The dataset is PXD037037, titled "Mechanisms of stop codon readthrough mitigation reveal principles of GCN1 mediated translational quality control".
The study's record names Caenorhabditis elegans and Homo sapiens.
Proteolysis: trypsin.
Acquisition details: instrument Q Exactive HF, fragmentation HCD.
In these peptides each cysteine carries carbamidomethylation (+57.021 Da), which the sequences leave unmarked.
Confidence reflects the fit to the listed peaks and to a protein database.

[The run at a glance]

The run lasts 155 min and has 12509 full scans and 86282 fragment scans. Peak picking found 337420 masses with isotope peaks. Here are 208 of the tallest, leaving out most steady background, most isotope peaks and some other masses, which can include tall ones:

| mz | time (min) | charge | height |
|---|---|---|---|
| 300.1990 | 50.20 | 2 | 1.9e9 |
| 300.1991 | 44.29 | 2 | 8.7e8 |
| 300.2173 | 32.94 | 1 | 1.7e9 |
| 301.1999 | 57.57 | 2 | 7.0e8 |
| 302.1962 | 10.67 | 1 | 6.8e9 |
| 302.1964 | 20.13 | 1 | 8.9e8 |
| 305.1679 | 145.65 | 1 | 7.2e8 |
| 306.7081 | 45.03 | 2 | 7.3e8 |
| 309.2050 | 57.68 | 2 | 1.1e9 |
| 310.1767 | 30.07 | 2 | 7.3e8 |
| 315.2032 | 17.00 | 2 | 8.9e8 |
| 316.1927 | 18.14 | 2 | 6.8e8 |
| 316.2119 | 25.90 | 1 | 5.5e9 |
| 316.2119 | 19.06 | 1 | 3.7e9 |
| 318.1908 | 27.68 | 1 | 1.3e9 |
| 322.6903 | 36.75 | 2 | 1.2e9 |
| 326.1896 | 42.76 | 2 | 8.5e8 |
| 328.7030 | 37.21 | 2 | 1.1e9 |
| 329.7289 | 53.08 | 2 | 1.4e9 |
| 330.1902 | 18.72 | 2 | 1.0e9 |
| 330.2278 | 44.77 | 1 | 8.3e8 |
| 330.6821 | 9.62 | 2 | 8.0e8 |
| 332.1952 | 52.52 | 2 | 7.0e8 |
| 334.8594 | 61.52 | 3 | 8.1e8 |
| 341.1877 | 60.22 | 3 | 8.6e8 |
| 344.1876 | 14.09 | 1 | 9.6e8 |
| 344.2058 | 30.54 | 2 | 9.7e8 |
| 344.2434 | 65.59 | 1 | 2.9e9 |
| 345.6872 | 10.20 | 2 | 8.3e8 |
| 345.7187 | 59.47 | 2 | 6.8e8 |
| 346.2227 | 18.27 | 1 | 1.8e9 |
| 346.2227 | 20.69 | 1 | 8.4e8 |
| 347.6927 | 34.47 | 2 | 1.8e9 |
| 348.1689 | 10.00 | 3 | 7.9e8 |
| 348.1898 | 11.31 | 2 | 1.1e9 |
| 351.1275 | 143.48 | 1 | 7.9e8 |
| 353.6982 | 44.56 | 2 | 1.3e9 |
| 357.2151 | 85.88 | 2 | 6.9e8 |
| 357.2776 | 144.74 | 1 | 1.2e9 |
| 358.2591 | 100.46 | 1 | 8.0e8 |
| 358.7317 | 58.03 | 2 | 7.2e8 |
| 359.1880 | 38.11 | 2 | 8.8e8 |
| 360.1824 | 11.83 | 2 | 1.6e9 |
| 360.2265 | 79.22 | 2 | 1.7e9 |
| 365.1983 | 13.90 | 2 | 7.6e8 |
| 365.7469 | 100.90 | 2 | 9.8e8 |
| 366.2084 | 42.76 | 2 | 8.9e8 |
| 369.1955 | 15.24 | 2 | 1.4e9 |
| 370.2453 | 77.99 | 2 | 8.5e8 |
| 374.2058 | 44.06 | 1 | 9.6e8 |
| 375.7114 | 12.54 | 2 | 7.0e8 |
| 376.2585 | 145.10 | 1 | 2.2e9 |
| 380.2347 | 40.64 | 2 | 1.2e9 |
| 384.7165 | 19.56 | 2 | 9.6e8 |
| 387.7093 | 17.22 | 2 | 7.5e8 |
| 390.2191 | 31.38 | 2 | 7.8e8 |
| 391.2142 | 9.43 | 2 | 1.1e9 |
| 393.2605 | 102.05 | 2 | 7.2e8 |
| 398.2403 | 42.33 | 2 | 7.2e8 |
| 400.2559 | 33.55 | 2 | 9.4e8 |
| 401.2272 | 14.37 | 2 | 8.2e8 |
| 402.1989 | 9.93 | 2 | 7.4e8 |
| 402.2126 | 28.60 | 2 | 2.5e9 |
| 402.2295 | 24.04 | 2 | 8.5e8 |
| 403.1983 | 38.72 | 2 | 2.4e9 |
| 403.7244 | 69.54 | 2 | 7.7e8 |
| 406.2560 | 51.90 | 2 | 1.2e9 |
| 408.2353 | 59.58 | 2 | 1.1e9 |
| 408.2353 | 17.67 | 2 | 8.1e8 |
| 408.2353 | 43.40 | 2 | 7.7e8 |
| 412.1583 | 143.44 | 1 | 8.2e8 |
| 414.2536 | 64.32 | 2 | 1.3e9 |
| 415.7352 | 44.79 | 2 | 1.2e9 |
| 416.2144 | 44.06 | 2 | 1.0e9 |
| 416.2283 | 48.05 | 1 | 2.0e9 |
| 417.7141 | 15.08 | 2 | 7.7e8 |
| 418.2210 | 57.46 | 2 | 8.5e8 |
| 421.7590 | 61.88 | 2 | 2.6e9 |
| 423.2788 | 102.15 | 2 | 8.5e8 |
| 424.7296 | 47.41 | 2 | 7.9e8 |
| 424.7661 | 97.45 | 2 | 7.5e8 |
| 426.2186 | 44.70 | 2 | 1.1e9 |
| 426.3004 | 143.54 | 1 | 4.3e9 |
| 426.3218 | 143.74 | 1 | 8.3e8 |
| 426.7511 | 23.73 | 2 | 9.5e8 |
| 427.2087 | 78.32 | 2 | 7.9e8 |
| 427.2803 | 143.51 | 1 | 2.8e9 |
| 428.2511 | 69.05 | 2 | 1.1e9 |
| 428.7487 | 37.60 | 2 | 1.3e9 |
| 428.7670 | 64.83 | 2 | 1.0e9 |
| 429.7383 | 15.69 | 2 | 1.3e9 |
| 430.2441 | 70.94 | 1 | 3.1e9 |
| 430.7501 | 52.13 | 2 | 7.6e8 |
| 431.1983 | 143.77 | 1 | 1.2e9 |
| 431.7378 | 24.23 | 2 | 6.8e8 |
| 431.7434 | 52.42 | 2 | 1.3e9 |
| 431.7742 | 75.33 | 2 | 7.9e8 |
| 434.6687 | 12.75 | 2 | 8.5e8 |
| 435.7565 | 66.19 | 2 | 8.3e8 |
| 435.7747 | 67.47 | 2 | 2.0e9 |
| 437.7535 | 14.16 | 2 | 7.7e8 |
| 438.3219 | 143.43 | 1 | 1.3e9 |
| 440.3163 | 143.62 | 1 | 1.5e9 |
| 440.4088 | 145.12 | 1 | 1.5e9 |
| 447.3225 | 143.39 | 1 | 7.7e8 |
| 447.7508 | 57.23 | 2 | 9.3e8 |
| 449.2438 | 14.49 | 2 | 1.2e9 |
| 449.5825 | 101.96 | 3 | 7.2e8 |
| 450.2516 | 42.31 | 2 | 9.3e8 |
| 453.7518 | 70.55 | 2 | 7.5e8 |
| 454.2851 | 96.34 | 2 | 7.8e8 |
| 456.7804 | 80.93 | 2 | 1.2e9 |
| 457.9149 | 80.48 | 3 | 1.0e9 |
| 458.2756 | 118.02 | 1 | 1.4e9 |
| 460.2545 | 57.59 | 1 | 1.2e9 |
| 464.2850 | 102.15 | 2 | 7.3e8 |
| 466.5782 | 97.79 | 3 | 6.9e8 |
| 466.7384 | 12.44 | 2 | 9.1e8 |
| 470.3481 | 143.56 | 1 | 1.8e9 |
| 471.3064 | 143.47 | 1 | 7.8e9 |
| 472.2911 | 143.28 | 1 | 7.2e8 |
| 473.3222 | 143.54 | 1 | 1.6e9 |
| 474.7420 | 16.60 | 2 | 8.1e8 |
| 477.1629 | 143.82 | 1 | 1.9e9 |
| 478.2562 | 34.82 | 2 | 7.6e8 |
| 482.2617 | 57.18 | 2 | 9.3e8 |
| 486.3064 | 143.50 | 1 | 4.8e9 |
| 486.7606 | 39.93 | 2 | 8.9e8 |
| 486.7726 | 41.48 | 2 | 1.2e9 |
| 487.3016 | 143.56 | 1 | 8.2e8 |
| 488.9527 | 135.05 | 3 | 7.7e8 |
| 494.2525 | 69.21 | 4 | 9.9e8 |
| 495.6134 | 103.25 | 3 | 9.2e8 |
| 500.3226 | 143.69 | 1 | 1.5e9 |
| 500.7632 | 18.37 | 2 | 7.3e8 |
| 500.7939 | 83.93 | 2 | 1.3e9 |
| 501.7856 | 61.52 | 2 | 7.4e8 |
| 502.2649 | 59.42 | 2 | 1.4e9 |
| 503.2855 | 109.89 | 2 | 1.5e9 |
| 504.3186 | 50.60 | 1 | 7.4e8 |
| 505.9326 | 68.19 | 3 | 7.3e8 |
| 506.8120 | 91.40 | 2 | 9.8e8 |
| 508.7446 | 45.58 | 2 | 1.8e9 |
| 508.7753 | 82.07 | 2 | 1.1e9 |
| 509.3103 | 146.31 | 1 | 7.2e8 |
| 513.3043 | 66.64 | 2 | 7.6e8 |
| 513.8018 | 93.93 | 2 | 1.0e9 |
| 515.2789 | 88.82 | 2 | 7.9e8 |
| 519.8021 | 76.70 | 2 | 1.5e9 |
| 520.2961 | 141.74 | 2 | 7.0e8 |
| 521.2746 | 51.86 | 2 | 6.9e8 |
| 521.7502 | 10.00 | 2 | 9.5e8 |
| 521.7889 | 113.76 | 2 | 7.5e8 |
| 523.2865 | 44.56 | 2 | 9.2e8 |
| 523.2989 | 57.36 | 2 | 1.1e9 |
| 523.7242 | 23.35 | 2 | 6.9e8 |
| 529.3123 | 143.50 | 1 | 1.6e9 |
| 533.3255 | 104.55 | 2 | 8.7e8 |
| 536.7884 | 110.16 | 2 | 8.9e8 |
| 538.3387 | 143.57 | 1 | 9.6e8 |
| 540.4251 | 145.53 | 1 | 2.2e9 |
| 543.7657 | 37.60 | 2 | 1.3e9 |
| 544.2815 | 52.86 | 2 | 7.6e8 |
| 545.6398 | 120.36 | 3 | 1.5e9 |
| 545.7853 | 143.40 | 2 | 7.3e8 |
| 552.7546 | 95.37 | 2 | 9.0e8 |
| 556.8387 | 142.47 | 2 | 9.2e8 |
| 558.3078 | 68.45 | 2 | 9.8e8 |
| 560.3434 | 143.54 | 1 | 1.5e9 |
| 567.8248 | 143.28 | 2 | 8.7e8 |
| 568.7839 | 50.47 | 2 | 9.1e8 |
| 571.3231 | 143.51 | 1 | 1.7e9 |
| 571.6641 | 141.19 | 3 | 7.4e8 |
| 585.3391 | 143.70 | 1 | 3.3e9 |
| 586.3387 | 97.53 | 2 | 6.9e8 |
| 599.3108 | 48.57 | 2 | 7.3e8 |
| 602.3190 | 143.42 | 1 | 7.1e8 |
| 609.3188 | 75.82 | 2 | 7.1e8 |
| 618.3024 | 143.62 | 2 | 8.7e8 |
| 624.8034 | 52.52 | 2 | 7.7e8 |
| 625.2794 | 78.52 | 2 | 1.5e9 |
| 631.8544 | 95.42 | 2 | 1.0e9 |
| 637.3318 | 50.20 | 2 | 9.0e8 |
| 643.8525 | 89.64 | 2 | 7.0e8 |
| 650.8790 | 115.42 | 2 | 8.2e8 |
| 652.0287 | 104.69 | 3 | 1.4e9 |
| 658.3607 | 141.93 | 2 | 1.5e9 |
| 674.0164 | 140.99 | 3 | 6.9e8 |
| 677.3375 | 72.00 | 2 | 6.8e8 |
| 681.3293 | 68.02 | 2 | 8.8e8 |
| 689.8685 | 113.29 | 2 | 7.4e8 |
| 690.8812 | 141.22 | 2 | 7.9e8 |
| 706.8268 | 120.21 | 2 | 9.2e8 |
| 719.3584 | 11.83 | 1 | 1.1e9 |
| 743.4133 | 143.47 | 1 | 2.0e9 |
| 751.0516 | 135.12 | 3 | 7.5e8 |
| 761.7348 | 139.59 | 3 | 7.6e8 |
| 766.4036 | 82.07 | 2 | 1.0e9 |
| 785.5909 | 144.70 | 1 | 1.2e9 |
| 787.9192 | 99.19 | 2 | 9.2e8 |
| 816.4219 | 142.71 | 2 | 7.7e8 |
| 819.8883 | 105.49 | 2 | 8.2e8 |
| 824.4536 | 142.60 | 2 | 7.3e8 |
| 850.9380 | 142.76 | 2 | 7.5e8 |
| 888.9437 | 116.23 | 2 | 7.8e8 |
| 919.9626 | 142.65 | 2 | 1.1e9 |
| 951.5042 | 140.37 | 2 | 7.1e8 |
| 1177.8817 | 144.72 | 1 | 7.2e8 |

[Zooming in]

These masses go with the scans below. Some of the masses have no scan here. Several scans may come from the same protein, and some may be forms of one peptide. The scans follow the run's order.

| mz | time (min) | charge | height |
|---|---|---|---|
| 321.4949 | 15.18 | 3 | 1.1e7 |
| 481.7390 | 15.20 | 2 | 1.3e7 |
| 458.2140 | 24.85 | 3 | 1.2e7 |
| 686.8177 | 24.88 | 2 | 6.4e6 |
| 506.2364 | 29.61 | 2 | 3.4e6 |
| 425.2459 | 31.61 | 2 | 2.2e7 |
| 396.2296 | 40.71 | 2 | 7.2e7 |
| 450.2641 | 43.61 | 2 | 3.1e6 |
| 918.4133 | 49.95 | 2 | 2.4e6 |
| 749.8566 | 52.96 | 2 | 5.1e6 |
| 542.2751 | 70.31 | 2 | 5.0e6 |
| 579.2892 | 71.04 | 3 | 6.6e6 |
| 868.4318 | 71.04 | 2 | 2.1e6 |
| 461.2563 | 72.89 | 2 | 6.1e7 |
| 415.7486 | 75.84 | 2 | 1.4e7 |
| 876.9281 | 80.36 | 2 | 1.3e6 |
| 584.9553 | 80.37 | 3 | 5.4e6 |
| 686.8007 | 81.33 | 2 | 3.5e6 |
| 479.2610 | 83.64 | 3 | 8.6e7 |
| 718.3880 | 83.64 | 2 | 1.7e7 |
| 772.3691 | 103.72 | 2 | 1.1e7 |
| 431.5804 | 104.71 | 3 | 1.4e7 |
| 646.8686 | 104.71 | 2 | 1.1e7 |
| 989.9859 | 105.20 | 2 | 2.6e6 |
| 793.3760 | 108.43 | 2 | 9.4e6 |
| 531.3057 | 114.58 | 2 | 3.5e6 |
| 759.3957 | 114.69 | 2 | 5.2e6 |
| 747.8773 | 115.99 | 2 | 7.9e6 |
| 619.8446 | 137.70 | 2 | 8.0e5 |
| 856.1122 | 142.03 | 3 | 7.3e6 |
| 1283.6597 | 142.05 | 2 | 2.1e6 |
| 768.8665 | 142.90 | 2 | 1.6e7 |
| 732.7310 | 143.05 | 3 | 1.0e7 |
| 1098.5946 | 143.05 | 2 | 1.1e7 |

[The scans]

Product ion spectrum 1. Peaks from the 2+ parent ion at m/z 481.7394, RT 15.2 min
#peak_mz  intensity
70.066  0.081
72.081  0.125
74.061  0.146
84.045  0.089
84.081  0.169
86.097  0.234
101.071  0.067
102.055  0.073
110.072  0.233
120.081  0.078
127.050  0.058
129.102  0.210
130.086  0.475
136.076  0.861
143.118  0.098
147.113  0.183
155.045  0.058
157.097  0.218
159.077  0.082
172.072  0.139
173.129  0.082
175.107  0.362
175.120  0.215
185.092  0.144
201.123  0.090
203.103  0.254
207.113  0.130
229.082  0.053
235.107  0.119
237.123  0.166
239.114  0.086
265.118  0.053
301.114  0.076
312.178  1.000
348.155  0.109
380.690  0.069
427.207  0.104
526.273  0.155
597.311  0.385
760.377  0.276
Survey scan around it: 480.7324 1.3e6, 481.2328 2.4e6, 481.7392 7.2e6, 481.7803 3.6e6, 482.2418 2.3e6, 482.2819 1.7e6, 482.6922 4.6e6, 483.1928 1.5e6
Fragment ions:
- 175.12: y1+
- 312.18: y2+
- 427.21: y3+
- 526.27: y4+
- 597.31: y5+
- 760.38: y6+
- 380.69: y6++
- 203.10: b2+
- 185.09: b2-H2O+
- 348.16: b3-H2O+
- 74.06: a1+
- 175.11: a2+
- 207.11: internal YA-CO
- 235.11: internal YA
- 237.12: internal TY-CO
- 265.12: internal TY
- 72.08: immonium V
- 110.07: immonium H
- 136.08: immonium Y
Possible sequences:
1. TTYAVDHR (confidence 99%)
Protein: UDP-Glucose Glycoprotein glucosylTransferase (uggt-1, Q9GPA0)

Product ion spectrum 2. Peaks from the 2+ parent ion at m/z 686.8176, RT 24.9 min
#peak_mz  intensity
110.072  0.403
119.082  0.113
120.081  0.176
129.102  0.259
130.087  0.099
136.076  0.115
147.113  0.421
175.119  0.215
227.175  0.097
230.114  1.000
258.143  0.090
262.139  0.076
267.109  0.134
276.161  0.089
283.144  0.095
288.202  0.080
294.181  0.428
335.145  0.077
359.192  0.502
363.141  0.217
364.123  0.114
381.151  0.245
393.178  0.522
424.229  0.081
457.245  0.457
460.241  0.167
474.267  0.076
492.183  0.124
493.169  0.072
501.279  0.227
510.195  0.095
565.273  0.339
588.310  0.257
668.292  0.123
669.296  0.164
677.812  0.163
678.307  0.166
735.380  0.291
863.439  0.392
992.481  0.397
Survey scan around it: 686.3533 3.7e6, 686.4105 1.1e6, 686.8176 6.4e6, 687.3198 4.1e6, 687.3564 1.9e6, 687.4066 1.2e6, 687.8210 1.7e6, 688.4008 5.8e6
Fragment ions:
- 175.12: y1+
- 501.28: y4+
- 588.31: y5+
- 735.38: y6+
- 863.44: y7+
- 992.48: y8+
- 565.27: y9++
- 381.15: b3+
- 510.20: b4+
- 363.14: b3-H2O+
- 364.12: b3-NH3+
- 492.18: b4-H2O+
- 493.17: b4-NH3+
- 677.81: p-H2O++
- 678.31: p-NH3++
- 230.11: internal QT
- 267.11: internal HE
- 110.07: immonium H
- 120.08: immonium F
Possible sequences:
1. ENHEQFSPQTR (confidence 99%)
Protein: Aminopeptidase (anp-1, Q22317)

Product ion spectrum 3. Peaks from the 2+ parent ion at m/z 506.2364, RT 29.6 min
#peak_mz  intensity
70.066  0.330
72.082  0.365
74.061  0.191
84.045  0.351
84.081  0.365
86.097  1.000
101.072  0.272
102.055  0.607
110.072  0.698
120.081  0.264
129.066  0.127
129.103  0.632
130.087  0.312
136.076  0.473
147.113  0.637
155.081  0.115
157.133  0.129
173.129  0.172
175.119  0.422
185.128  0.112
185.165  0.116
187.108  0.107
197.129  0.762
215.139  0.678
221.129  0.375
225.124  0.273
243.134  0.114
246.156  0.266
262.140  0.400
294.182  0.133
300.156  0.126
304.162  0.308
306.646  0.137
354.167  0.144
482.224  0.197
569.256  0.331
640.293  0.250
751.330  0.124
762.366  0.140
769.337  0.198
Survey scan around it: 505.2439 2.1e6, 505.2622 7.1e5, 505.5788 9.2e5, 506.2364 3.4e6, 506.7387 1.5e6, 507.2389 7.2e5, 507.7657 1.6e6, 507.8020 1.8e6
Fragment ions:
- 147.11: y1+
- 262.14: y2+
- 482.22: y4+
- 569.26: y5+
- 640.29: y6+
- 769.34: y7+
- 243.13: b2+
- 129.10: y1-H2O+
- 130.09: y1-NH3+
- 751.33: y7-H2O+
- 225.12: b2-H2O+
- 354.17: b3-H2O+
- 102.06: a1+
- 215.14: a2+
- 84.05: immonium E-H2O
- 84.08: immonium K-NH3
- 86.10: immonium L/I
- 136.08: immonium Y
Possible sequences:
1. ELEASGYDK (confidence 99%)
Protein: Pyruvate kinase (pyk-1, Q7JL40)

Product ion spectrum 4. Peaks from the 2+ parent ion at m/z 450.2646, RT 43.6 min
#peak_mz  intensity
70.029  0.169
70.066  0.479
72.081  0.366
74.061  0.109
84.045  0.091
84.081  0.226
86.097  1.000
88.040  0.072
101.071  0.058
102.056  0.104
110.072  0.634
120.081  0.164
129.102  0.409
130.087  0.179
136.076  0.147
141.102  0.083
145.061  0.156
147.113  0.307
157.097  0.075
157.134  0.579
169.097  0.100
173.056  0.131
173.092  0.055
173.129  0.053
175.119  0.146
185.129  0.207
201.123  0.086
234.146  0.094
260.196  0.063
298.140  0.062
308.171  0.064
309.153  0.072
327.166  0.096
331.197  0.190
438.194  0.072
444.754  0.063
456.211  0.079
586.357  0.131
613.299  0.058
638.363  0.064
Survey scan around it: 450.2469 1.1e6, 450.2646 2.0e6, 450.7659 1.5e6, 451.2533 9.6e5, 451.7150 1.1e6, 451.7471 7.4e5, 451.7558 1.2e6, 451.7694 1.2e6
Fragment ions:
- 147.11: y1+
- 260.20: y2+
- 586.36: y5+
- 185.13: b2+
- 129.10: y1-H2O+
- 130.09: y1-NH3+
- 157.13: a2+
- 309.15: internal PTQ-H2O
- 327.17: internal PTQ
- 456.21: internal EPTQ
- 70.07: immonium P
- 74.06: immonium T
- 84.05: immonium E-H2O
- 84.08: immonium K-NH3
- 86.10: immonium L/I
- 101.07: immonium Q
- 102.06: immonium E
Possible sequences:
1. AIEPTQIK (confidence 95%)
Protein: ubiquitinyl hydrolase 1 (CELE_F07A11.4, Q19132)

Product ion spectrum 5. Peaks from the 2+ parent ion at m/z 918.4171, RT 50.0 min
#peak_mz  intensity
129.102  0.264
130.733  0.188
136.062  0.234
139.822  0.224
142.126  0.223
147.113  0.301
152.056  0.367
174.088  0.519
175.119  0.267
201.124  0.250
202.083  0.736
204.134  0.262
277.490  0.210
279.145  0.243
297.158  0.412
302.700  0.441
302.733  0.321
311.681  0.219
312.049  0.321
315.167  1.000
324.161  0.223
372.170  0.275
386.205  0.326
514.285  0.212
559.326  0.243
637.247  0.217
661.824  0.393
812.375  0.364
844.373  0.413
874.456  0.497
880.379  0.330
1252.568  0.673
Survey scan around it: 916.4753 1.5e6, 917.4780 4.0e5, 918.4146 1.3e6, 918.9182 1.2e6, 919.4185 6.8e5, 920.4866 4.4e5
Fragment ions: -
Possible sequences: none found

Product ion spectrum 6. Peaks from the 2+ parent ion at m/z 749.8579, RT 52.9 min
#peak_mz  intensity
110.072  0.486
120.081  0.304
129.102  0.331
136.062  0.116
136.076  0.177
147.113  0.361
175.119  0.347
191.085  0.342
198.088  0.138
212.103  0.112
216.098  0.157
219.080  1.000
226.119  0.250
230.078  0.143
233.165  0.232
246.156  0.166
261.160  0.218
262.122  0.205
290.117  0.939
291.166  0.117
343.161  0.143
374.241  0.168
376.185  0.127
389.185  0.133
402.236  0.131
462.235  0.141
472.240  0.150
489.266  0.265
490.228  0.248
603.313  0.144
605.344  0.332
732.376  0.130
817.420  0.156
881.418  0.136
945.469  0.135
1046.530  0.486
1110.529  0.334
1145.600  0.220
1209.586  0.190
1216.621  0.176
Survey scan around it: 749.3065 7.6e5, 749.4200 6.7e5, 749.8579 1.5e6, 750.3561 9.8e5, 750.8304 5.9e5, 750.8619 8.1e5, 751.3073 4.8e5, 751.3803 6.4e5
Fragment ions:
- 175.12: y1+
- 246.16: y2+
- 605.34: y5+
- 881.42: y7+
- 1110.53: y9+
- 1209.59: y10+
- 219.08: b2+
- 290.12: b3+
- 389.19: b4+
- 817.42: y7-CH4SO+
- 1046.53: y9-CH4SO+
- 1145.60: y10-CH4SO+
- 226.12: b3-CH4SO+
- 191.09: a2+
- 262.12: a3+
- 136.08: immonium Y
Possible sequences:
1. M[+15.9949]AAVTQM[+15.9949]EPVYAR (confidence 99%)
Protein: Aminopeptidase (anp-1, Q22317)

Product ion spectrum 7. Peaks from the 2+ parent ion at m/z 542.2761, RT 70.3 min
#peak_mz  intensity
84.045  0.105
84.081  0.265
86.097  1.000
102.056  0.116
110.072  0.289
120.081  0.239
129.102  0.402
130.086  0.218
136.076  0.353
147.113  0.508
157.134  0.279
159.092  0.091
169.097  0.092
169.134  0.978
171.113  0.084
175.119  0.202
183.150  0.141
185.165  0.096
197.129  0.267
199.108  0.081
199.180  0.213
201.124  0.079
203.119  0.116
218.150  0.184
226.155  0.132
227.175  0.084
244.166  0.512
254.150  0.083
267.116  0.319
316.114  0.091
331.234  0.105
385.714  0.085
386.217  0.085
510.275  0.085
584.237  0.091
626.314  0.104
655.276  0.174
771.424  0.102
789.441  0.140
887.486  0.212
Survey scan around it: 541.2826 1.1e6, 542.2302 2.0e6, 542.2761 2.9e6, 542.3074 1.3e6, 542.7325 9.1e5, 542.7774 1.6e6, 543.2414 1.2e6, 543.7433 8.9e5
Fragment ions:
- 147.11: y1+
- 218.15: y2+
- 331.23: y3+
- 789.44: y7+
- 129.10: y1-H2O+
- 130.09: y1-NH3+
- 201.12: y2-NH3+
- 771.42: y7-H2O+
- 386.22: y7-H2O++
- 267.12: a2+
- 510.28: p-CH4SO++
- 84.05: immonium E-H2O
- 84.08: immonium K-NH3
- 86.10: immonium L/I
- 102.06: immonium E
- 120.08: immonium F
Possible sequences:
1. M[+15.9949]FTEEVLAK (confidence 99%)
Protein: Aminopeptidase (anp-1, Q22317)

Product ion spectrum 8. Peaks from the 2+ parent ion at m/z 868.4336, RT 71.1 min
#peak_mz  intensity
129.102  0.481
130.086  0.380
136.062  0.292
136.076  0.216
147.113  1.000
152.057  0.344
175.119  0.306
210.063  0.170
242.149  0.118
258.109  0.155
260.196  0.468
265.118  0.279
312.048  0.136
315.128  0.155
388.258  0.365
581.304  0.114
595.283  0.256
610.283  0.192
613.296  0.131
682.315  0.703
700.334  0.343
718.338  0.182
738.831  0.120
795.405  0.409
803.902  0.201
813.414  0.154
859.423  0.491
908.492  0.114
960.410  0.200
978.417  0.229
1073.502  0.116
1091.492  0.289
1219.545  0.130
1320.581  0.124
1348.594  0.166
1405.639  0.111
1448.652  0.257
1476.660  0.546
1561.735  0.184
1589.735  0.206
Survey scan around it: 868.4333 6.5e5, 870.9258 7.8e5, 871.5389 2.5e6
Fragment ions:
- 147.11: y1+
- 260.20: y2+
- 388.26: y4+
- 803.90: y14++
- 978.42: b8+
- 1091.49: b9+
- 1219.55: b10+
- 610.28: b10++
- 1348.59: b11+
- 1405.64: b12+
- 1476.66: b13+
- 738.83: b13++
- 1589.74: b14+
- 129.10: y1-H2O+
- 130.09: y1-NH3+
- 795.41: y14-NH3++
- 960.41: b8-H2O+
- 1073.50: b9-H2O+
- 265.12: a2+
- 1448.65: a13+
- 859.42: p-H2O++
- 242.15: internal IQ
- 258.11: internal QE
- 315.13: internal QEG
- 136.08: immonium Y
Possible sequences:
1. EYGEDRVEIQEGAIK (confidence 99%)
Protein: Adenine phosphoribosyltransferase (aprt-1, P91455)

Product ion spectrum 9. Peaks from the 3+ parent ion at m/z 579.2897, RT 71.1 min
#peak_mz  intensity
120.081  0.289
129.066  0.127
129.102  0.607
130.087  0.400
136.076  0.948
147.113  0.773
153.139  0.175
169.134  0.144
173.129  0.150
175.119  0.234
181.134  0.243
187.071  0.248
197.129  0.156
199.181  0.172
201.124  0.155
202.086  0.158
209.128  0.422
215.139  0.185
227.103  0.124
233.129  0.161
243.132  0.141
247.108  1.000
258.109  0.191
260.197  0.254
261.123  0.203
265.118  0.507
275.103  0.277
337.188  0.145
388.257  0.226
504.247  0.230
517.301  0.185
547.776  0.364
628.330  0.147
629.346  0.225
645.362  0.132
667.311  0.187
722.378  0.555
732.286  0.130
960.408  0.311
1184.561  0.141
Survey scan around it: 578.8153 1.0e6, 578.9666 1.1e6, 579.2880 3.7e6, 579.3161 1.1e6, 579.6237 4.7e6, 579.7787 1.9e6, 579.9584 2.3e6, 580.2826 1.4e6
Same neutral mass as scan 8, at another charge and at about the same time. Shared peaks include scan 8's y1+, y2+ and y4+.
Fragment ions:
- 147.11: y1+
- 260.20: y2+
- 388.26: y4+
- 517.30: y5+
- 645.36: y6+
- 629.35: y11++
- 722.38: y13++
- 129.10: y1-H2O+
- 130.09: y1-NH3+
- 628.33: y6-NH3+
- 275.10: b2-H2O+
- 960.41: b8-H2O+
- 265.12: a2+
- 129.07: internal GA
- 187.07: internal GE
- 258.11: internal QE
- 136.08: immonium Y
Possible sequences:
1. EYGEDRVEIQEGAIK (confidence 99%)
Protein: Adenine phosphoribosyltransferase (aprt-1, P91455)

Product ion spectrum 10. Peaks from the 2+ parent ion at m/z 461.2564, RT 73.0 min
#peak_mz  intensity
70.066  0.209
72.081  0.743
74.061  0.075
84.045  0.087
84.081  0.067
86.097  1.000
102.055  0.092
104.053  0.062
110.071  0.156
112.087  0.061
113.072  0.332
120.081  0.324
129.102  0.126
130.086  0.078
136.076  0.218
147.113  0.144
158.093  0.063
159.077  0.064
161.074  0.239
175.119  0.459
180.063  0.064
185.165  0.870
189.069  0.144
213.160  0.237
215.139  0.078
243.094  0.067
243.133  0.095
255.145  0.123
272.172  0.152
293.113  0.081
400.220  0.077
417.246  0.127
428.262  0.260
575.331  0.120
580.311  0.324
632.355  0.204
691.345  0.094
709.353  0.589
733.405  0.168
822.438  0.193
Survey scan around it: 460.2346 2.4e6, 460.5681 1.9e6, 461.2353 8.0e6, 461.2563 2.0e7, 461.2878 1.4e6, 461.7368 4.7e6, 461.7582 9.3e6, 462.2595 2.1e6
Fragment ions:
- 175.12: y1+
- 417.25: y3+
- 580.31: y4+
- 709.35: y5+
- 822.44: y6+
- 213.16: b2+
- 158.09: y1-NH3+
- 400.22: y3-NH3+
- 691.35: y5-H2O+
- 185.17: a2+
- 215.14: internal LE-CO
- 243.13: internal LE
- 293.11: internal EY
- 72.08: immonium V
- 84.05: immonium E-H2O
- 86.10: immonium L/I
- 102.06: immonium E
- 112.09: immonium R-NH3
- 136.08: immonium Y
Possible sequences:
1. VLEYLER (confidence 98%)
Protein: CaDmium Responsive (cdr-4, G5EDZ7)
Apparently also in the isolation window: GMTGFGVPR, 2+, precursor 461.24. Ions: b2+ 189.07, y2+ 272.17, y4+ 428.26, y5+ 575.33, y6+ 632.36, y7+ 733.41

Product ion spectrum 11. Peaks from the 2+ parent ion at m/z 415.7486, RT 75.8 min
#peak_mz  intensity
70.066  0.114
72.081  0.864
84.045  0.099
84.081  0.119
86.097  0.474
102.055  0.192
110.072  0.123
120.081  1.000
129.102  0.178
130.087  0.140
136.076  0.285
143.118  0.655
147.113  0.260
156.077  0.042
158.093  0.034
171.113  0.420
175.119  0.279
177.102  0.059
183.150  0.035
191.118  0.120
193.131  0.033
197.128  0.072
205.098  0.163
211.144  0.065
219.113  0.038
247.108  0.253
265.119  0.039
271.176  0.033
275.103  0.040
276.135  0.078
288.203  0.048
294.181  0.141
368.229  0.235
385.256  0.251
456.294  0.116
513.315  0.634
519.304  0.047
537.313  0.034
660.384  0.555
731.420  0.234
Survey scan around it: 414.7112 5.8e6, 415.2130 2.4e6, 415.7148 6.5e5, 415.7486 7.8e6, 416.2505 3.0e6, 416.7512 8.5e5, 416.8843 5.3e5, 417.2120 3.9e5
Fragment ions:
- 175.12: y1+
- 288.20: y2+
- 385.26: y3+
- 456.29: y4+
- 513.32: y5+
- 660.38: y6+
- 731.42: y7+
- 171.11: b2+
- 158.09: y1-NH3+
- 271.18: y2-NH3+
- 368.23: y3-NH3+
- 143.12: a2+
- 177.10: internal FG-CO
- 183.15: internal PL-CO
- 191.12: internal AF-CO
- 205.10: internal FG
- 211.14: internal PL
- 219.11: internal AF
- 276.14: internal AFG
- 70.07: immonium P
- 72.08: immonium V
- 86.10: immonium L/I
- 120.08: immonium F
Possible sequences:
1. VAFGAPLR (confidence 99%)
Protein: Aminopeptidase (anp-1, Q22317)

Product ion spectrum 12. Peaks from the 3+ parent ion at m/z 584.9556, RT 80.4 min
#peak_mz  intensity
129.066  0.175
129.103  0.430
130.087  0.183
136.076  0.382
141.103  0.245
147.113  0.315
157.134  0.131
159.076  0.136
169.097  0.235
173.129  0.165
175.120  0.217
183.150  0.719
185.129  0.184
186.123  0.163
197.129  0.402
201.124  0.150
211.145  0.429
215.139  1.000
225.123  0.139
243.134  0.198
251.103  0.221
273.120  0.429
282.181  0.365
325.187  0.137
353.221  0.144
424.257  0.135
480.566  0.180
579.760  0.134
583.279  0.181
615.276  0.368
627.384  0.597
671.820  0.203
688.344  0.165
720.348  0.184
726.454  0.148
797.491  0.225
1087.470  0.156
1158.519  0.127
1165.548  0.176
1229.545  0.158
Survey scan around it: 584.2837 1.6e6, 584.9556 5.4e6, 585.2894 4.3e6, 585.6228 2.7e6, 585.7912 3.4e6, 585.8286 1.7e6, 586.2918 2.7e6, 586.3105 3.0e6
Fragment ions:
- 147.11: y1+
- 1087.47: y8+
- 1158.52: y9+
- 579.76: y9++
- 1229.55: y10+
- 615.28: y10++
- 671.82: y11++
- 720.35: y12++
- 480.57: y12+++
- 243.13: b2+
- 129.10: y1-H2O+
- 130.09: y1-NH3+
- 1165.55: y10-CH4SO+
- 583.28: y10-CH4SO++
- 688.34: y12-CH4SO++
- 225.12: b2-H2O+
- 215.14: a2+
- 282.18: internal IAP
- 353.22: internal APLA
- 136.08: immonium Y
Possible sequences:
1. EIAPLAATEEM[+15.9949]YRDK (confidence 99%)
Protein: Gamma-glutamyltranspeptidase 1 (C53D5.5, Q9N5V4)

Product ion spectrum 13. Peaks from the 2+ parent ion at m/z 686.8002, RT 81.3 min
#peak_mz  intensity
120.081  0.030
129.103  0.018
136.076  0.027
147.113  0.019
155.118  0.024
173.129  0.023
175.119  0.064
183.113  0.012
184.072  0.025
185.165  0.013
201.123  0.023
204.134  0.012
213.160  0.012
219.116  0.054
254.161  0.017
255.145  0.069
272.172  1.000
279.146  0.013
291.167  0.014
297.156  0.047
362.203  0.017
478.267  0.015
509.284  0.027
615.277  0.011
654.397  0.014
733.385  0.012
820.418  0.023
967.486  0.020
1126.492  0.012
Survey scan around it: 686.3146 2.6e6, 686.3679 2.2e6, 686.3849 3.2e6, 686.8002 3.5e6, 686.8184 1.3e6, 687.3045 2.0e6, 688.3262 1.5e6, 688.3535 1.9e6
Fragment ions:
- 147.11: y1+
- 478.27: y4+
- 1126.49: y9+
- 129.10: y1-H2O+
- 183.11: b2-CH4SO+
- 219.12: a2+
- 120.08: immonium F
- 136.08: immonium Y
Possible sequences:
1. M[+15.9949]VPCFDEPAYK (confidence 90%)
Protein: Aminopeptidase (anp-1, Q22317)

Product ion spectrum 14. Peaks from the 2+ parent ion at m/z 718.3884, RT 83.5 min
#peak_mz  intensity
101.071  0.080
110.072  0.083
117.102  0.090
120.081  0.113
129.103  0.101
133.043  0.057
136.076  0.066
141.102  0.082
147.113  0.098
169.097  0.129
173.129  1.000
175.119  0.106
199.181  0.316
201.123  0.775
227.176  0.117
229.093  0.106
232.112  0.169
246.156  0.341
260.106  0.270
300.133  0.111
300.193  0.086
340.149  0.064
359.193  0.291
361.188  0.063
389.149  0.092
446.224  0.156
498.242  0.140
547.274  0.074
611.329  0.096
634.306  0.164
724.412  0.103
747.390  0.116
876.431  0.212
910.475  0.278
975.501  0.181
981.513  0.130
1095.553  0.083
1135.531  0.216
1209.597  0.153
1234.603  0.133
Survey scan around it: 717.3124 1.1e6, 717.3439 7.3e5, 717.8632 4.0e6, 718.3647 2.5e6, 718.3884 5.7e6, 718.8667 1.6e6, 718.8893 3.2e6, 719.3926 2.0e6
Fragment ions:
- 175.12: y1+
- 246.16: y2+
- 498.24: y4+
- 611.33: y5+
- 724.41: y6+
- 910.48: y8+
- 981.51: y9+
- 1095.55: y10+
- 1209.60: y11+
- 227.18: b2+
- 199.18: a2+
- 300.13: internal NNA
- 110.07: immonium H
Possible sequences:
1. LINNAGELLHDAR (confidence 99%)
Protein: Thioredoxin domain-containing protein (C35B1.5, O45060)
Apparently also in the isolation window: TVVCVELSTSPDK, 2+, precursor 717.86. Ions: y1+ 147.11, b2+ 201.12, b3+ 300.19, y3+ 359.19, y4+ 446.22, y5+ 547.27, y6+ 634.31, y7+ 747.39, y8+ 876.43, y9+ 975.50, y10+ 1135.53, y11+ 1234.60

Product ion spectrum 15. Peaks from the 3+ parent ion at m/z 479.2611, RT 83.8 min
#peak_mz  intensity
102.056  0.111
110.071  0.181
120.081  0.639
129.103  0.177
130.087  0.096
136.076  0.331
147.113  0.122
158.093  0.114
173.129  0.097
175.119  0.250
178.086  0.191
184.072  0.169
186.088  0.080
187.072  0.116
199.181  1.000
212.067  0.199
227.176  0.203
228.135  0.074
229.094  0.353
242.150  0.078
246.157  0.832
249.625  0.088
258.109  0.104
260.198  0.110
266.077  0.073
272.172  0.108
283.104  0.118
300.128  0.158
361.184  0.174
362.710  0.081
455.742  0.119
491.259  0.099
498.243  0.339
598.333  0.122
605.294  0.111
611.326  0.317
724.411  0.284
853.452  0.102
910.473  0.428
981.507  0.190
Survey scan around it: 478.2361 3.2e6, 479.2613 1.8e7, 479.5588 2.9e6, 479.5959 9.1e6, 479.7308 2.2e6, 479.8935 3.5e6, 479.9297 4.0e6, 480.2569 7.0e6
The same neutral mass as scan 14, in a different charge state and at about the same time. Shared peaks include that scan's b2+, y1+, y2+, y4+, y5+, y6+, y8+ and y9+.
Fragment ions:
- 175.12: y1+
- 246.16: y2+
- 361.18: y3+
- 498.24: y4+
- 249.63: y4++
- 611.33: y5+
- 724.41: y6+
- 362.71: y6++
- 853.45: y7+
- 910.47: y8+
- 455.74: y8++
- 981.51: y9+
- 491.26: y9++
- 227.18: b2+
- 158.09: y1-NH3+
- 199.18: a2+
- 186.09: internal NA
- 187.07: internal GE
- 228.14: internal IN
- 229.09: internal NN
- 258.11: internal AGE
- 102.06: immonium E
- 110.07: immonium H
Possible sequences:
1. LINNAGELLHDAR (confidence 99%)
Protein: Thioredoxin domain-containing protein (C35B1.5, O45060)

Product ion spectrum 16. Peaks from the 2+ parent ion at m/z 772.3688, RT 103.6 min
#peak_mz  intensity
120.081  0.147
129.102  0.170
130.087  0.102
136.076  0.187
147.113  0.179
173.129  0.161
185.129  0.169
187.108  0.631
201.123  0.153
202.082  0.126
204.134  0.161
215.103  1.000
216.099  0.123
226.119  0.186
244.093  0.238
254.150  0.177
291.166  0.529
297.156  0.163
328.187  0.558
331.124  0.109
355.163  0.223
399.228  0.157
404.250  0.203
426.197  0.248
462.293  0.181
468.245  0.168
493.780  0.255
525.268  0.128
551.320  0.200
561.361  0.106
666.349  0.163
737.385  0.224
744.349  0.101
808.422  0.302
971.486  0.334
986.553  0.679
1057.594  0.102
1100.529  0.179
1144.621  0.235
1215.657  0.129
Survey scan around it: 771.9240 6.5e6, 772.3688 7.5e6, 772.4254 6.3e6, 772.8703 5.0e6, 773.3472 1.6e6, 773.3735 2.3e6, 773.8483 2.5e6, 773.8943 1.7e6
Fragment ions:
- 147.11: y1+
- 204.13: y2+
- 291.17: y3+
- 404.25: y4+
- 551.32: y5+
- 666.35: y6+
- 737.39: y7+
- 808.42: y8+
- 971.49: y9+
- 1100.53: y10+
- 201.12: b2+
- 129.10: y1-H2O+
- 130.09: y1-NH3+
- 187.11: y2-NH3+
- 297.16: b3-H2O+
- 426.20: b4-H2O+
- 173.13: a2+
- 202.08: internal SN
- 216.10: internal NE-CO
- 244.09: internal NE
- 331.12: internal SNE
- 120.08: immonium F
- 136.08: immonium Y
Possible sequences:
1. LSNEEYAADFISGK (confidence 99%)
Protein: UDP-Glucose Glycoprotein glucosylTransferase (uggt-1, Q9GPA0)
Apparently also in the isolation window: DVLASAPQAEVTTLK, 2+, precursor 771.92. Ions: b2+ 215.10, b3+ 328.19, b4+ 399.23, y4+ 462.29, y5+ 561.36, y9+ 986.55, y10+ 1057.59, y11+ 1144.62, y12+ 1215.66

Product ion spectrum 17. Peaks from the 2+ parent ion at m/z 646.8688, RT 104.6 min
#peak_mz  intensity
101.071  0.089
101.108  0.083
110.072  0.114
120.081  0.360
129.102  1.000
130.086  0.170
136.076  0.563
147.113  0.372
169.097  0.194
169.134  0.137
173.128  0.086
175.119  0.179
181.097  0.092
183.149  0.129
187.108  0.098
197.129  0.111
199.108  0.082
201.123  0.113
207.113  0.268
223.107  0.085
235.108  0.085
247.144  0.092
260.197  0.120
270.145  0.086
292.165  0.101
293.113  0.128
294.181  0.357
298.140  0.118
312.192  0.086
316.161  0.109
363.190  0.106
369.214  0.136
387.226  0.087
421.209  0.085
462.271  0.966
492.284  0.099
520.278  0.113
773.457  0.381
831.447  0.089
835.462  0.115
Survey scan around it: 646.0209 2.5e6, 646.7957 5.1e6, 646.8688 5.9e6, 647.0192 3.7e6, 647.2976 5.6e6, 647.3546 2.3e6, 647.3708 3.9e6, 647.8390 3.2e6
Fragment ions:
- 147.11: y1+
- 294.18: y2+
- 462.27: y4+
- 773.46: y7+
- 292.17: b2+
- 421.21: b3+
- 520.28: b4+
- 129.10: y1-H2O+
- 130.09: y1-NH3+
- 492.28: y9-H2O++
- 101.11: a1+
- 169.10: internal PA
- 169.13: internal VP-CO
- 181.10: internal PT-H2O
- 197.13: internal VP
- 199.11: internal PT
- 293.11: internal YE
- 312.19: internal PTI
- 120.08: immonium F
- 136.08: immonium Y
Possible sequences:
1. KYEVPTIPAFK (confidence 99%)
Protein: Thioredoxin domain-containing protein (C35B1.5, O45060)

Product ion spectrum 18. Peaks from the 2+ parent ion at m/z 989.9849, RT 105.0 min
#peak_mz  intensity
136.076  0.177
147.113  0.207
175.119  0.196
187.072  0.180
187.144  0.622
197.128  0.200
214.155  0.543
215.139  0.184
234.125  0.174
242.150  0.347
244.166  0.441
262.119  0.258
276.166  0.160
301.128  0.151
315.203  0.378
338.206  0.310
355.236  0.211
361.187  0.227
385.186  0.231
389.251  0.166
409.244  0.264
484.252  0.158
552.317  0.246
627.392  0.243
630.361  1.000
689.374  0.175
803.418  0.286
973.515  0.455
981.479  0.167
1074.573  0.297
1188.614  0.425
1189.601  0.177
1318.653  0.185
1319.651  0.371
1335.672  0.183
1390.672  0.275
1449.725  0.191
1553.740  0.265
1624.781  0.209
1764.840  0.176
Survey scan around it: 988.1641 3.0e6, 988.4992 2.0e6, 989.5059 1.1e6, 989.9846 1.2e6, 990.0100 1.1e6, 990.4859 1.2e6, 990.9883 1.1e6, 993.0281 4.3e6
Fragment ions:
- 175.12: y1+
- 276.17: y2+
- 389.25: y3+
- 552.32: y4+
- 689.37: y5+
- 803.42: y6+
- 973.52: y8+
- 1074.57: y9+
- 1188.61: y10+
- 1335.67: y11+
- 1449.73: y12+
- 1764.84: y15+
- 215.14: b2+
- 1318.65: y11-NH3+
- 197.13: b2-H2O+
- 187.14: a2+
- 244.17: a3+
- 981.48: p-NH3++
- 187.07: internal GE
- 234.13: internal NF-CO
- 262.12: internal NF
- 301.13: internal HY
- 136.08: immonium Y
Possible sequences:
1. TIGEENFNTGINHYLTR (confidence 99%)
Protein: Aminopeptidase (anp-1, Q22317)

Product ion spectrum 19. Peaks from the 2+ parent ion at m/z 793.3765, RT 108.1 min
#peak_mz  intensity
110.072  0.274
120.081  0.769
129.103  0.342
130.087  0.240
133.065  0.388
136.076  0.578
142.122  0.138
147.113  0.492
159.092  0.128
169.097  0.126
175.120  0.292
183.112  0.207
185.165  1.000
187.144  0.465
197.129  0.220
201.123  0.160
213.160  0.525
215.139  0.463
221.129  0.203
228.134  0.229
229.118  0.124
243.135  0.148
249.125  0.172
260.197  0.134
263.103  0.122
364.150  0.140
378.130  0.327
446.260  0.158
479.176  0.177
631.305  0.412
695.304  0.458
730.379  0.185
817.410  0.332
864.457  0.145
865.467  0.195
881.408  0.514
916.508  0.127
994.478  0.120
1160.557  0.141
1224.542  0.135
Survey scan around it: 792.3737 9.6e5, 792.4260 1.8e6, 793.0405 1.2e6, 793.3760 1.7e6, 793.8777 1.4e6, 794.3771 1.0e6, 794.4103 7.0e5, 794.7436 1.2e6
Fragment ions:
- 147.11: y1+
- 695.30: y7+
- 881.41: y9+
- 1224.54: y12+
- 215.14: b2+
- 129.10: y1-H2O+
- 130.09: y1-NH3+
- 201.12: y2-NH3+
- 631.31: y7-CH4SO+
- 817.41: y9-CH4SO+
- 197.13: b2-H2O+
- 187.14: a2+
- 364.15: internal TFD
- 378.13: internal FDD
- 479.18: internal TFDD
- 120.08: immonium F
Possible sequences:
1. ITFDDLSVGGM[+15.9949]DTAK (confidence 90%)
Protein: UDP-Glucose Glycoprotein glucosylTransferase (uggt-1, Q9GPA0)

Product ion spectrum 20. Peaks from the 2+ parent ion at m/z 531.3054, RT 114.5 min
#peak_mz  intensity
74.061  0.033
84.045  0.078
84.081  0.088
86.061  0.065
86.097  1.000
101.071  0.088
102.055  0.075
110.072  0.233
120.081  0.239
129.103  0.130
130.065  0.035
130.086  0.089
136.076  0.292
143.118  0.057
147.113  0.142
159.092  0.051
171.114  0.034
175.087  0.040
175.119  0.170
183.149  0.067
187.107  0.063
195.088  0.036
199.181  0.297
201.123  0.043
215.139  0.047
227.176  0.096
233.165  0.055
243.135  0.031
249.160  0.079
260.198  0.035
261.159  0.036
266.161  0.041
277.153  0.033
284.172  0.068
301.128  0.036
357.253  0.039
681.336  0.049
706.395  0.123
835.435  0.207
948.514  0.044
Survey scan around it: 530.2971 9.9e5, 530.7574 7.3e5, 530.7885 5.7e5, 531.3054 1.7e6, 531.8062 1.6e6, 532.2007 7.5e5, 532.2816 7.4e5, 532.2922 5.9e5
Fragment ions:
- 175.12: y1+
- 706.40: y6+
- 835.44: y7+
- 948.51: y8+
- 227.18: b2+
- 199.18: a2+
- 201.12: internal LS
- 215.14: internal LE-CO
- 243.14: internal LE
- 84.05: immonium E-H2O
- 86.10: immonium L/I
- 102.06: immonium E
Possible sequences:
1. LLESMLLSR (confidence 99%)
Protein: UDP-Glucose Glycoprotein glucosylTransferase (uggt-1, Q9GPA0)

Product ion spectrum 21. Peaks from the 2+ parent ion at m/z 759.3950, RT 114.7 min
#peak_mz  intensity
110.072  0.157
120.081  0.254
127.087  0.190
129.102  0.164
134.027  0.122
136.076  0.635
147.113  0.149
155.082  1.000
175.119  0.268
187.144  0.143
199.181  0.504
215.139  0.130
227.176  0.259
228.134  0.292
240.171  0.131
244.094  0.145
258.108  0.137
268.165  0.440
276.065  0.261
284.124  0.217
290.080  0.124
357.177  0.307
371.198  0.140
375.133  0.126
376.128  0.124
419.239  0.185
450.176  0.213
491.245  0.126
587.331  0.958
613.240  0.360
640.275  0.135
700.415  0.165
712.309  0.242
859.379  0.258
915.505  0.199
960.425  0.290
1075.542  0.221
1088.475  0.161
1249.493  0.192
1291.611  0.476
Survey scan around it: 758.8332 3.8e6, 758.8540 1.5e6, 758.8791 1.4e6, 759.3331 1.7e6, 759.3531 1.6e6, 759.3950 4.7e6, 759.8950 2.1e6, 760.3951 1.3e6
Fragment ions:
- 175.12: y1+
- 419.24: y3+
- 587.33: y5+
- 700.42: y6+
- 915.51: y8+
- 1075.54: y9+
- 1291.61: y11+
- 227.18: b2+
- 199.18: a2+
- 376.13: internal CSQ
- 120.08: immonium F
Possible sequences:
1. ILSECSQIPAPFR (confidence 99%)
Protein: Aminopeptidase (anp-1, Q22317)

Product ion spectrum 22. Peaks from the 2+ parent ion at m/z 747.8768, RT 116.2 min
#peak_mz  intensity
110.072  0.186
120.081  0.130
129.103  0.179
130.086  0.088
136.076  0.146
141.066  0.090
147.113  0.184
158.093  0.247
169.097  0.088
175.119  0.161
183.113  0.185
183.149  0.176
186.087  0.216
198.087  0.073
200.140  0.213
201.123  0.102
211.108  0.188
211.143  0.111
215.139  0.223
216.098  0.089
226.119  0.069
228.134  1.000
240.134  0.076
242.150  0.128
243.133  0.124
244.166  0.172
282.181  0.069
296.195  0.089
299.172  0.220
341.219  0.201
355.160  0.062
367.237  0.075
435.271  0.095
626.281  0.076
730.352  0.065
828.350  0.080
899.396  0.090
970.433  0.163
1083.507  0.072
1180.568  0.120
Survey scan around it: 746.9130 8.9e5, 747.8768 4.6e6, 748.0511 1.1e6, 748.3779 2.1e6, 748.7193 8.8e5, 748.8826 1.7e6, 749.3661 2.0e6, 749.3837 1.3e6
Fragment ions:
- 175.12: y1+
- 828.35: y6+
- 899.40: y7+
- 970.43: y8+
- 1083.51: y9+
- 1180.57: y10+
- 243.13: b2+
- 158.09: y1-NH3+
- 215.14: a2+
- 282.18: internal IAP
- 136.08: immonium Y
Possible sequences:
1. EIAPLAATEEMYR isolated at M+1 (confidence 90%)
Protein: Gamma-glutamyltranspeptidase 1 (C53D5.5, Q9N5V4)

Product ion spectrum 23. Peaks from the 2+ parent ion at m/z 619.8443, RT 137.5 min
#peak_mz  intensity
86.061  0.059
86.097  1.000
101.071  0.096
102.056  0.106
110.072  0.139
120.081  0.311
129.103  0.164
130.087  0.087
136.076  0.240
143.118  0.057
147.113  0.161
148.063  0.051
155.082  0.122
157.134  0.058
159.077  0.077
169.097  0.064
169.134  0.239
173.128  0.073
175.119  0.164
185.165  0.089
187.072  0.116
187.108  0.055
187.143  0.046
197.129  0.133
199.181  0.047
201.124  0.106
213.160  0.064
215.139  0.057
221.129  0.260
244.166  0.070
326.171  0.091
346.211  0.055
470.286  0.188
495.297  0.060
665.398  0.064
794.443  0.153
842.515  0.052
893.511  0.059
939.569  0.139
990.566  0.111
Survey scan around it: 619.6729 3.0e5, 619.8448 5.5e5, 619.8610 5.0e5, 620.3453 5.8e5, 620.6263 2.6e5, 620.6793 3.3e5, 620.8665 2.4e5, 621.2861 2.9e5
Fragment ions:
- 175.12: y1+
- 665.40: y5+
- 794.44: y6+
- 893.51: y7+
- 990.57: y8+
- 221.13: a2+
- 169.13: internal PV-CO
- 197.13: internal PV
- 326.17: internal PVE
- 86.10: immonium L/I
- 102.06: immonium E
- 120.08: immonium F
- 136.08: immonium Y
Possible sequences:
1. TFPVEILYTR (confidence 99%)
Protein: Probable pre-mRNA-splicing factor ATP-dependent RNA helicase mog-5 (mog-5, Q09530)

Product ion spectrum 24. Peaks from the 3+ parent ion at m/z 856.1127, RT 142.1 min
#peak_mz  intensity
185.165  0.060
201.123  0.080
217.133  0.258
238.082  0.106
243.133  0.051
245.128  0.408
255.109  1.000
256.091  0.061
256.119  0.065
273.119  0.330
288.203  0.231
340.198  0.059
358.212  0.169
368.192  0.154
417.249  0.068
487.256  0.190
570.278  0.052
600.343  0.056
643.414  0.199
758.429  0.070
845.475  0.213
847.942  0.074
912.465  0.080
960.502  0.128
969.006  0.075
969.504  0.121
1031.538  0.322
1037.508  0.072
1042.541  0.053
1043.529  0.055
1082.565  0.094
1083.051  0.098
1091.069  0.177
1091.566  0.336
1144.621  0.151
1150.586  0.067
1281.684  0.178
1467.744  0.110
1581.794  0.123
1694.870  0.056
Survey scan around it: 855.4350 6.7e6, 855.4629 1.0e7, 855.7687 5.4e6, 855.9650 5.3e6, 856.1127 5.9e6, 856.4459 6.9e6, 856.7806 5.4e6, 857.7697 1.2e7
Fragment ions:
- 288.20: y2+
- 417.25: y3+
- 643.41: y5+
- 845.48: y7+
- 960.50: y8+
- 1031.54: y9+
- 1144.62: y10+
- 1281.68: y11+
- 1467.74: y13+
- 1581.79: y14+
- 1694.87: y15+
- 847.94: y15++
- 912.47: y16++
- 969.01: y17++
- 1042.54: y18++
- 1091.07: y19++
- 273.12: b3+
- 255.11: b3-H2O+
- 256.09: b3-NH3+
- 368.19: b4-H2O+
- 1082.57: b10-NH3+
- 245.13: a3+
- 243.13: internal IE
- 358.21: internal LPF
- 487.26: internal PFIE
- 600.34: internal PFIEL
- 969.50: y17++ isotope
- 1091.57: y19++ isotope
Possible sequences:
1. NGTLPFIELNGEHIADSDLIEIR (confidence 99%)
Protein: CaDmium Responsive (cdr-4, G5EDZ7)

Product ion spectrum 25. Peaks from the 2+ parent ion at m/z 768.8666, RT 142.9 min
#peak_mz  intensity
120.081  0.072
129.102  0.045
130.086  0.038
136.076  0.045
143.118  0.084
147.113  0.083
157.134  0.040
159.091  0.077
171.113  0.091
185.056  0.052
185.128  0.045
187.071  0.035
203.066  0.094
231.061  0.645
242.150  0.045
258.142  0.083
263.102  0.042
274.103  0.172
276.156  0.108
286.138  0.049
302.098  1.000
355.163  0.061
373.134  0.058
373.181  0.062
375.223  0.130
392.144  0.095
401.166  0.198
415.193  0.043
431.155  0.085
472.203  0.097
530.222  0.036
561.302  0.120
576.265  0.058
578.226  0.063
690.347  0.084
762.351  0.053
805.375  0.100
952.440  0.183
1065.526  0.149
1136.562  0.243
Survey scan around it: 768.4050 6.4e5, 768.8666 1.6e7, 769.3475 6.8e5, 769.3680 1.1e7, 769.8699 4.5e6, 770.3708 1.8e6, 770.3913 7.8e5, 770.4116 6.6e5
Fragment ions:
- 147.11: y1+
- 276.16: y2+
- 375.22: y3+
- 561.30: y4+
- 690.35: y5+
- 805.38: y6+
- 952.44: y7+
- 1065.53: y8+
- 1136.56: y9+
- 231.06: b2+
- 302.10: b3+
- 401.17: b4+
- 472.20: b5+
- 129.10: y1-H2O+
- 130.09: y1-NH3+
- 258.14: y2-H2O+
- 203.07: a2+
- 274.10: a3+
- 143.12: internal AV-CO
- 157.13: internal AL-CO
- 171.11: internal AV
- 185.13: internal AL
- 187.07: internal DA
- 242.15: internal AVA
- 263.10: internal FD
- 286.14: internal DAV
- 392.14: internal FDE
- 431.16: internal DEW
- 530.22: internal DEWV
- 578.23: internal FDEW
- 120.08: immonium F
- 159.09: immonium W
Possible sequences:
1. DDAVALFDEWVEK (confidence 99%)
Protein: Thioredoxin domain-containing protein (C35B1.5, O45060)

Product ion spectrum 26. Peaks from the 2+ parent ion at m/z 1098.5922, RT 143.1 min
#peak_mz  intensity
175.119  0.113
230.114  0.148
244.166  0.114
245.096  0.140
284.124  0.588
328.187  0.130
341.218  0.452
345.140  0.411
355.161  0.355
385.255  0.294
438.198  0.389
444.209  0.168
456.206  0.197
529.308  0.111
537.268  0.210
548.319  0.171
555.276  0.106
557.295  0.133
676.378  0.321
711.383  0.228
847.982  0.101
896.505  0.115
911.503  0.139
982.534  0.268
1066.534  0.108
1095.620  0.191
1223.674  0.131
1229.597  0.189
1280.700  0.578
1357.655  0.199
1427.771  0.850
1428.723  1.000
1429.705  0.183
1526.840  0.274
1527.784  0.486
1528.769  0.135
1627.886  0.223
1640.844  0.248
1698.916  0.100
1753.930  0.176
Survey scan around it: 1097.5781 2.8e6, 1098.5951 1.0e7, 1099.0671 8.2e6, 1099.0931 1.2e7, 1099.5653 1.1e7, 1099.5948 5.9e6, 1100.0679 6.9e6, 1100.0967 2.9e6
Fragment ions:
- 175.12: y1+
- 385.26: y3+
- 548.32: y4+
- 711.38: y5+
- 911.50: y7+
- 982.53: y8+
- 1095.62: y9+
- 1223.67: y10+
- 1280.70: y11+
- 1427.77: y12+
- 1526.84: y13+
- 1627.89: y14+
- 1698.92: y15+
- 284.12: internal PAD
- 355.16: internal PADA
- 456.21: internal PADAT
- 537.27: internal YYPI
- 555.28: internal PADATV
Possible sequences:
1. ITPADATVFGQLATVYYPIR (confidence 99%)
Protein: CaDmium Responsive (cdr-4, G5EDZ7)

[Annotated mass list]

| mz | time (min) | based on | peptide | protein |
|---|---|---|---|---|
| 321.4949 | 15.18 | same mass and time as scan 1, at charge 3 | TTYAVDHR | uggt-1 |
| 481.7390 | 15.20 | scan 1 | TTYAVDHR | uggt-1 |
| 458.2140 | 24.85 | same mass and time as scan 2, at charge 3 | ENHEQFSPQTR | anp-1 |
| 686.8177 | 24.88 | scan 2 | ENHEQFSPQTR | anp-1 |
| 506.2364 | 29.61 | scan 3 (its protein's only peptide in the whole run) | ELEASGYDK | pyk-1 (rests on one peptide) |
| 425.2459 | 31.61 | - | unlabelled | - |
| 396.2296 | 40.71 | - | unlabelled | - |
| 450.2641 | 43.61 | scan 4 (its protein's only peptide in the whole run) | AIEPTQIK | ubiquitinyl hydrolase 1 (Q19132) (rests on one peptide) |
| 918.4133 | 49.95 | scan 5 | unlabelled | - |
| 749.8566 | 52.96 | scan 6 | M[+15.9949]AAVTQM[+15.9949]EPVYAR | anp-1 |
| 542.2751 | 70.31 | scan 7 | M[+15.9949]FTEEVLAK | anp-1 |
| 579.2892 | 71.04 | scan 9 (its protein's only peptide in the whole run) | EYGEDRVEIQEGAIK | aprt-1 (rests on one peptide) |
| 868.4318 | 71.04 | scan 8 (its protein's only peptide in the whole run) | EYGEDRVEIQEGAIK | aprt-1 (rests on one peptide) |
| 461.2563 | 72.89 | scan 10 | VLEYLER | cdr-4 |
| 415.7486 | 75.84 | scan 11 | VAFGAPLR | anp-1 |
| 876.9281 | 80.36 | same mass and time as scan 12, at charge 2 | EIAPLAATEEM[+15.9949]YRDK | C53D5.5 |
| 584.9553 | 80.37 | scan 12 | EIAPLAATEEM[+15.9949]YRDK | C53D5.5 |
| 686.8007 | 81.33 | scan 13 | M[+15.9949]VPCFDEPAYK | anp-1 |
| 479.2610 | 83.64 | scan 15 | LINNAGELLHDAR | C35B1.5 |
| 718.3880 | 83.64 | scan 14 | LINNAGELLHDAR | C35B1.5 |
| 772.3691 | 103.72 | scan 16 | LSNEEYAADFISGK | uggt-1 |
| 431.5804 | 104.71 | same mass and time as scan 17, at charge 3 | KYEVPTIPAFK | C35B1.5 |
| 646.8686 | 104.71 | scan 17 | KYEVPTIPAFK | C35B1.5 |
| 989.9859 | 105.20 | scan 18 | TIGEENFNTGINHYLTR | anp-1 |
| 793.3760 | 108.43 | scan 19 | ITFDDLSVGGM[+15.9949]DTAK | uggt-1 |
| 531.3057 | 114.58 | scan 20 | LLESMLLSR | uggt-1 |
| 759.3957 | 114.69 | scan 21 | ILSECSQIPAPFR | anp-1 |
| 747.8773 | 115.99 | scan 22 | EIAPLAATEEMYR isolated at M+1 | C53D5.5 |
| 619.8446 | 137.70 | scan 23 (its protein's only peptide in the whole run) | TFPVEILYTR | mog-5 (rests on one peptide) |
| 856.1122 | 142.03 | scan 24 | NGTLPFIELNGEHIADSDLIEIR | cdr-4 |
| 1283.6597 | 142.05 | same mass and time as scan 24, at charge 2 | NGTLPFIELNGEHIADSDLIEIR | cdr-4 |
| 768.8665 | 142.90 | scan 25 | DDAVALFDEWVEK | C35B1.5 |
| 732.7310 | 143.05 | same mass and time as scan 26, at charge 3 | ITPADATVFGQLATVYYPIR | cdr-4 |
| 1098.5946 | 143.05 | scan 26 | ITPADATVFGQLATVYYPIR | cdr-4 |

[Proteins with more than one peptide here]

- Scans 1, 16, 19 and 20: 4 peptides of UDP-Glucose Glycoprotein glucosylTransferase (uggt-1, Q9GPA0). These scans cover residues 409-416, 787-815 and 871-879 of its 1493 residues.
- Scans 2, 6, 7, 11, 13, 18 and 21: 7 peptides of Aminopeptidase (anp-1, Q22317). These scans cover residues 192-199, 219-231, 233-243, 496-512, 660-670, 788-796 and 802-814 of its 988 residues.
- Scans 10, 24 and 26: 3 peptides of CaDmium Responsive (cdr-4, G5EDZ7). These scans cover residues 90-112, 226-245 and 259-265 of its 277 residues.
- Scans 12 and 22: 2 peptides of Gamma-glutamyltranspeptidase 1 (C53D5.5, Q9N5V4). These scans cover residues 171-185 of its 642 residues.
- Scans 14, 15, 17 and 25: 3 peptides of Thioredoxin domain-containing protein (C35B1.5, O45060). These scans cover residues 103-126 and 135-147 of its 151 residues.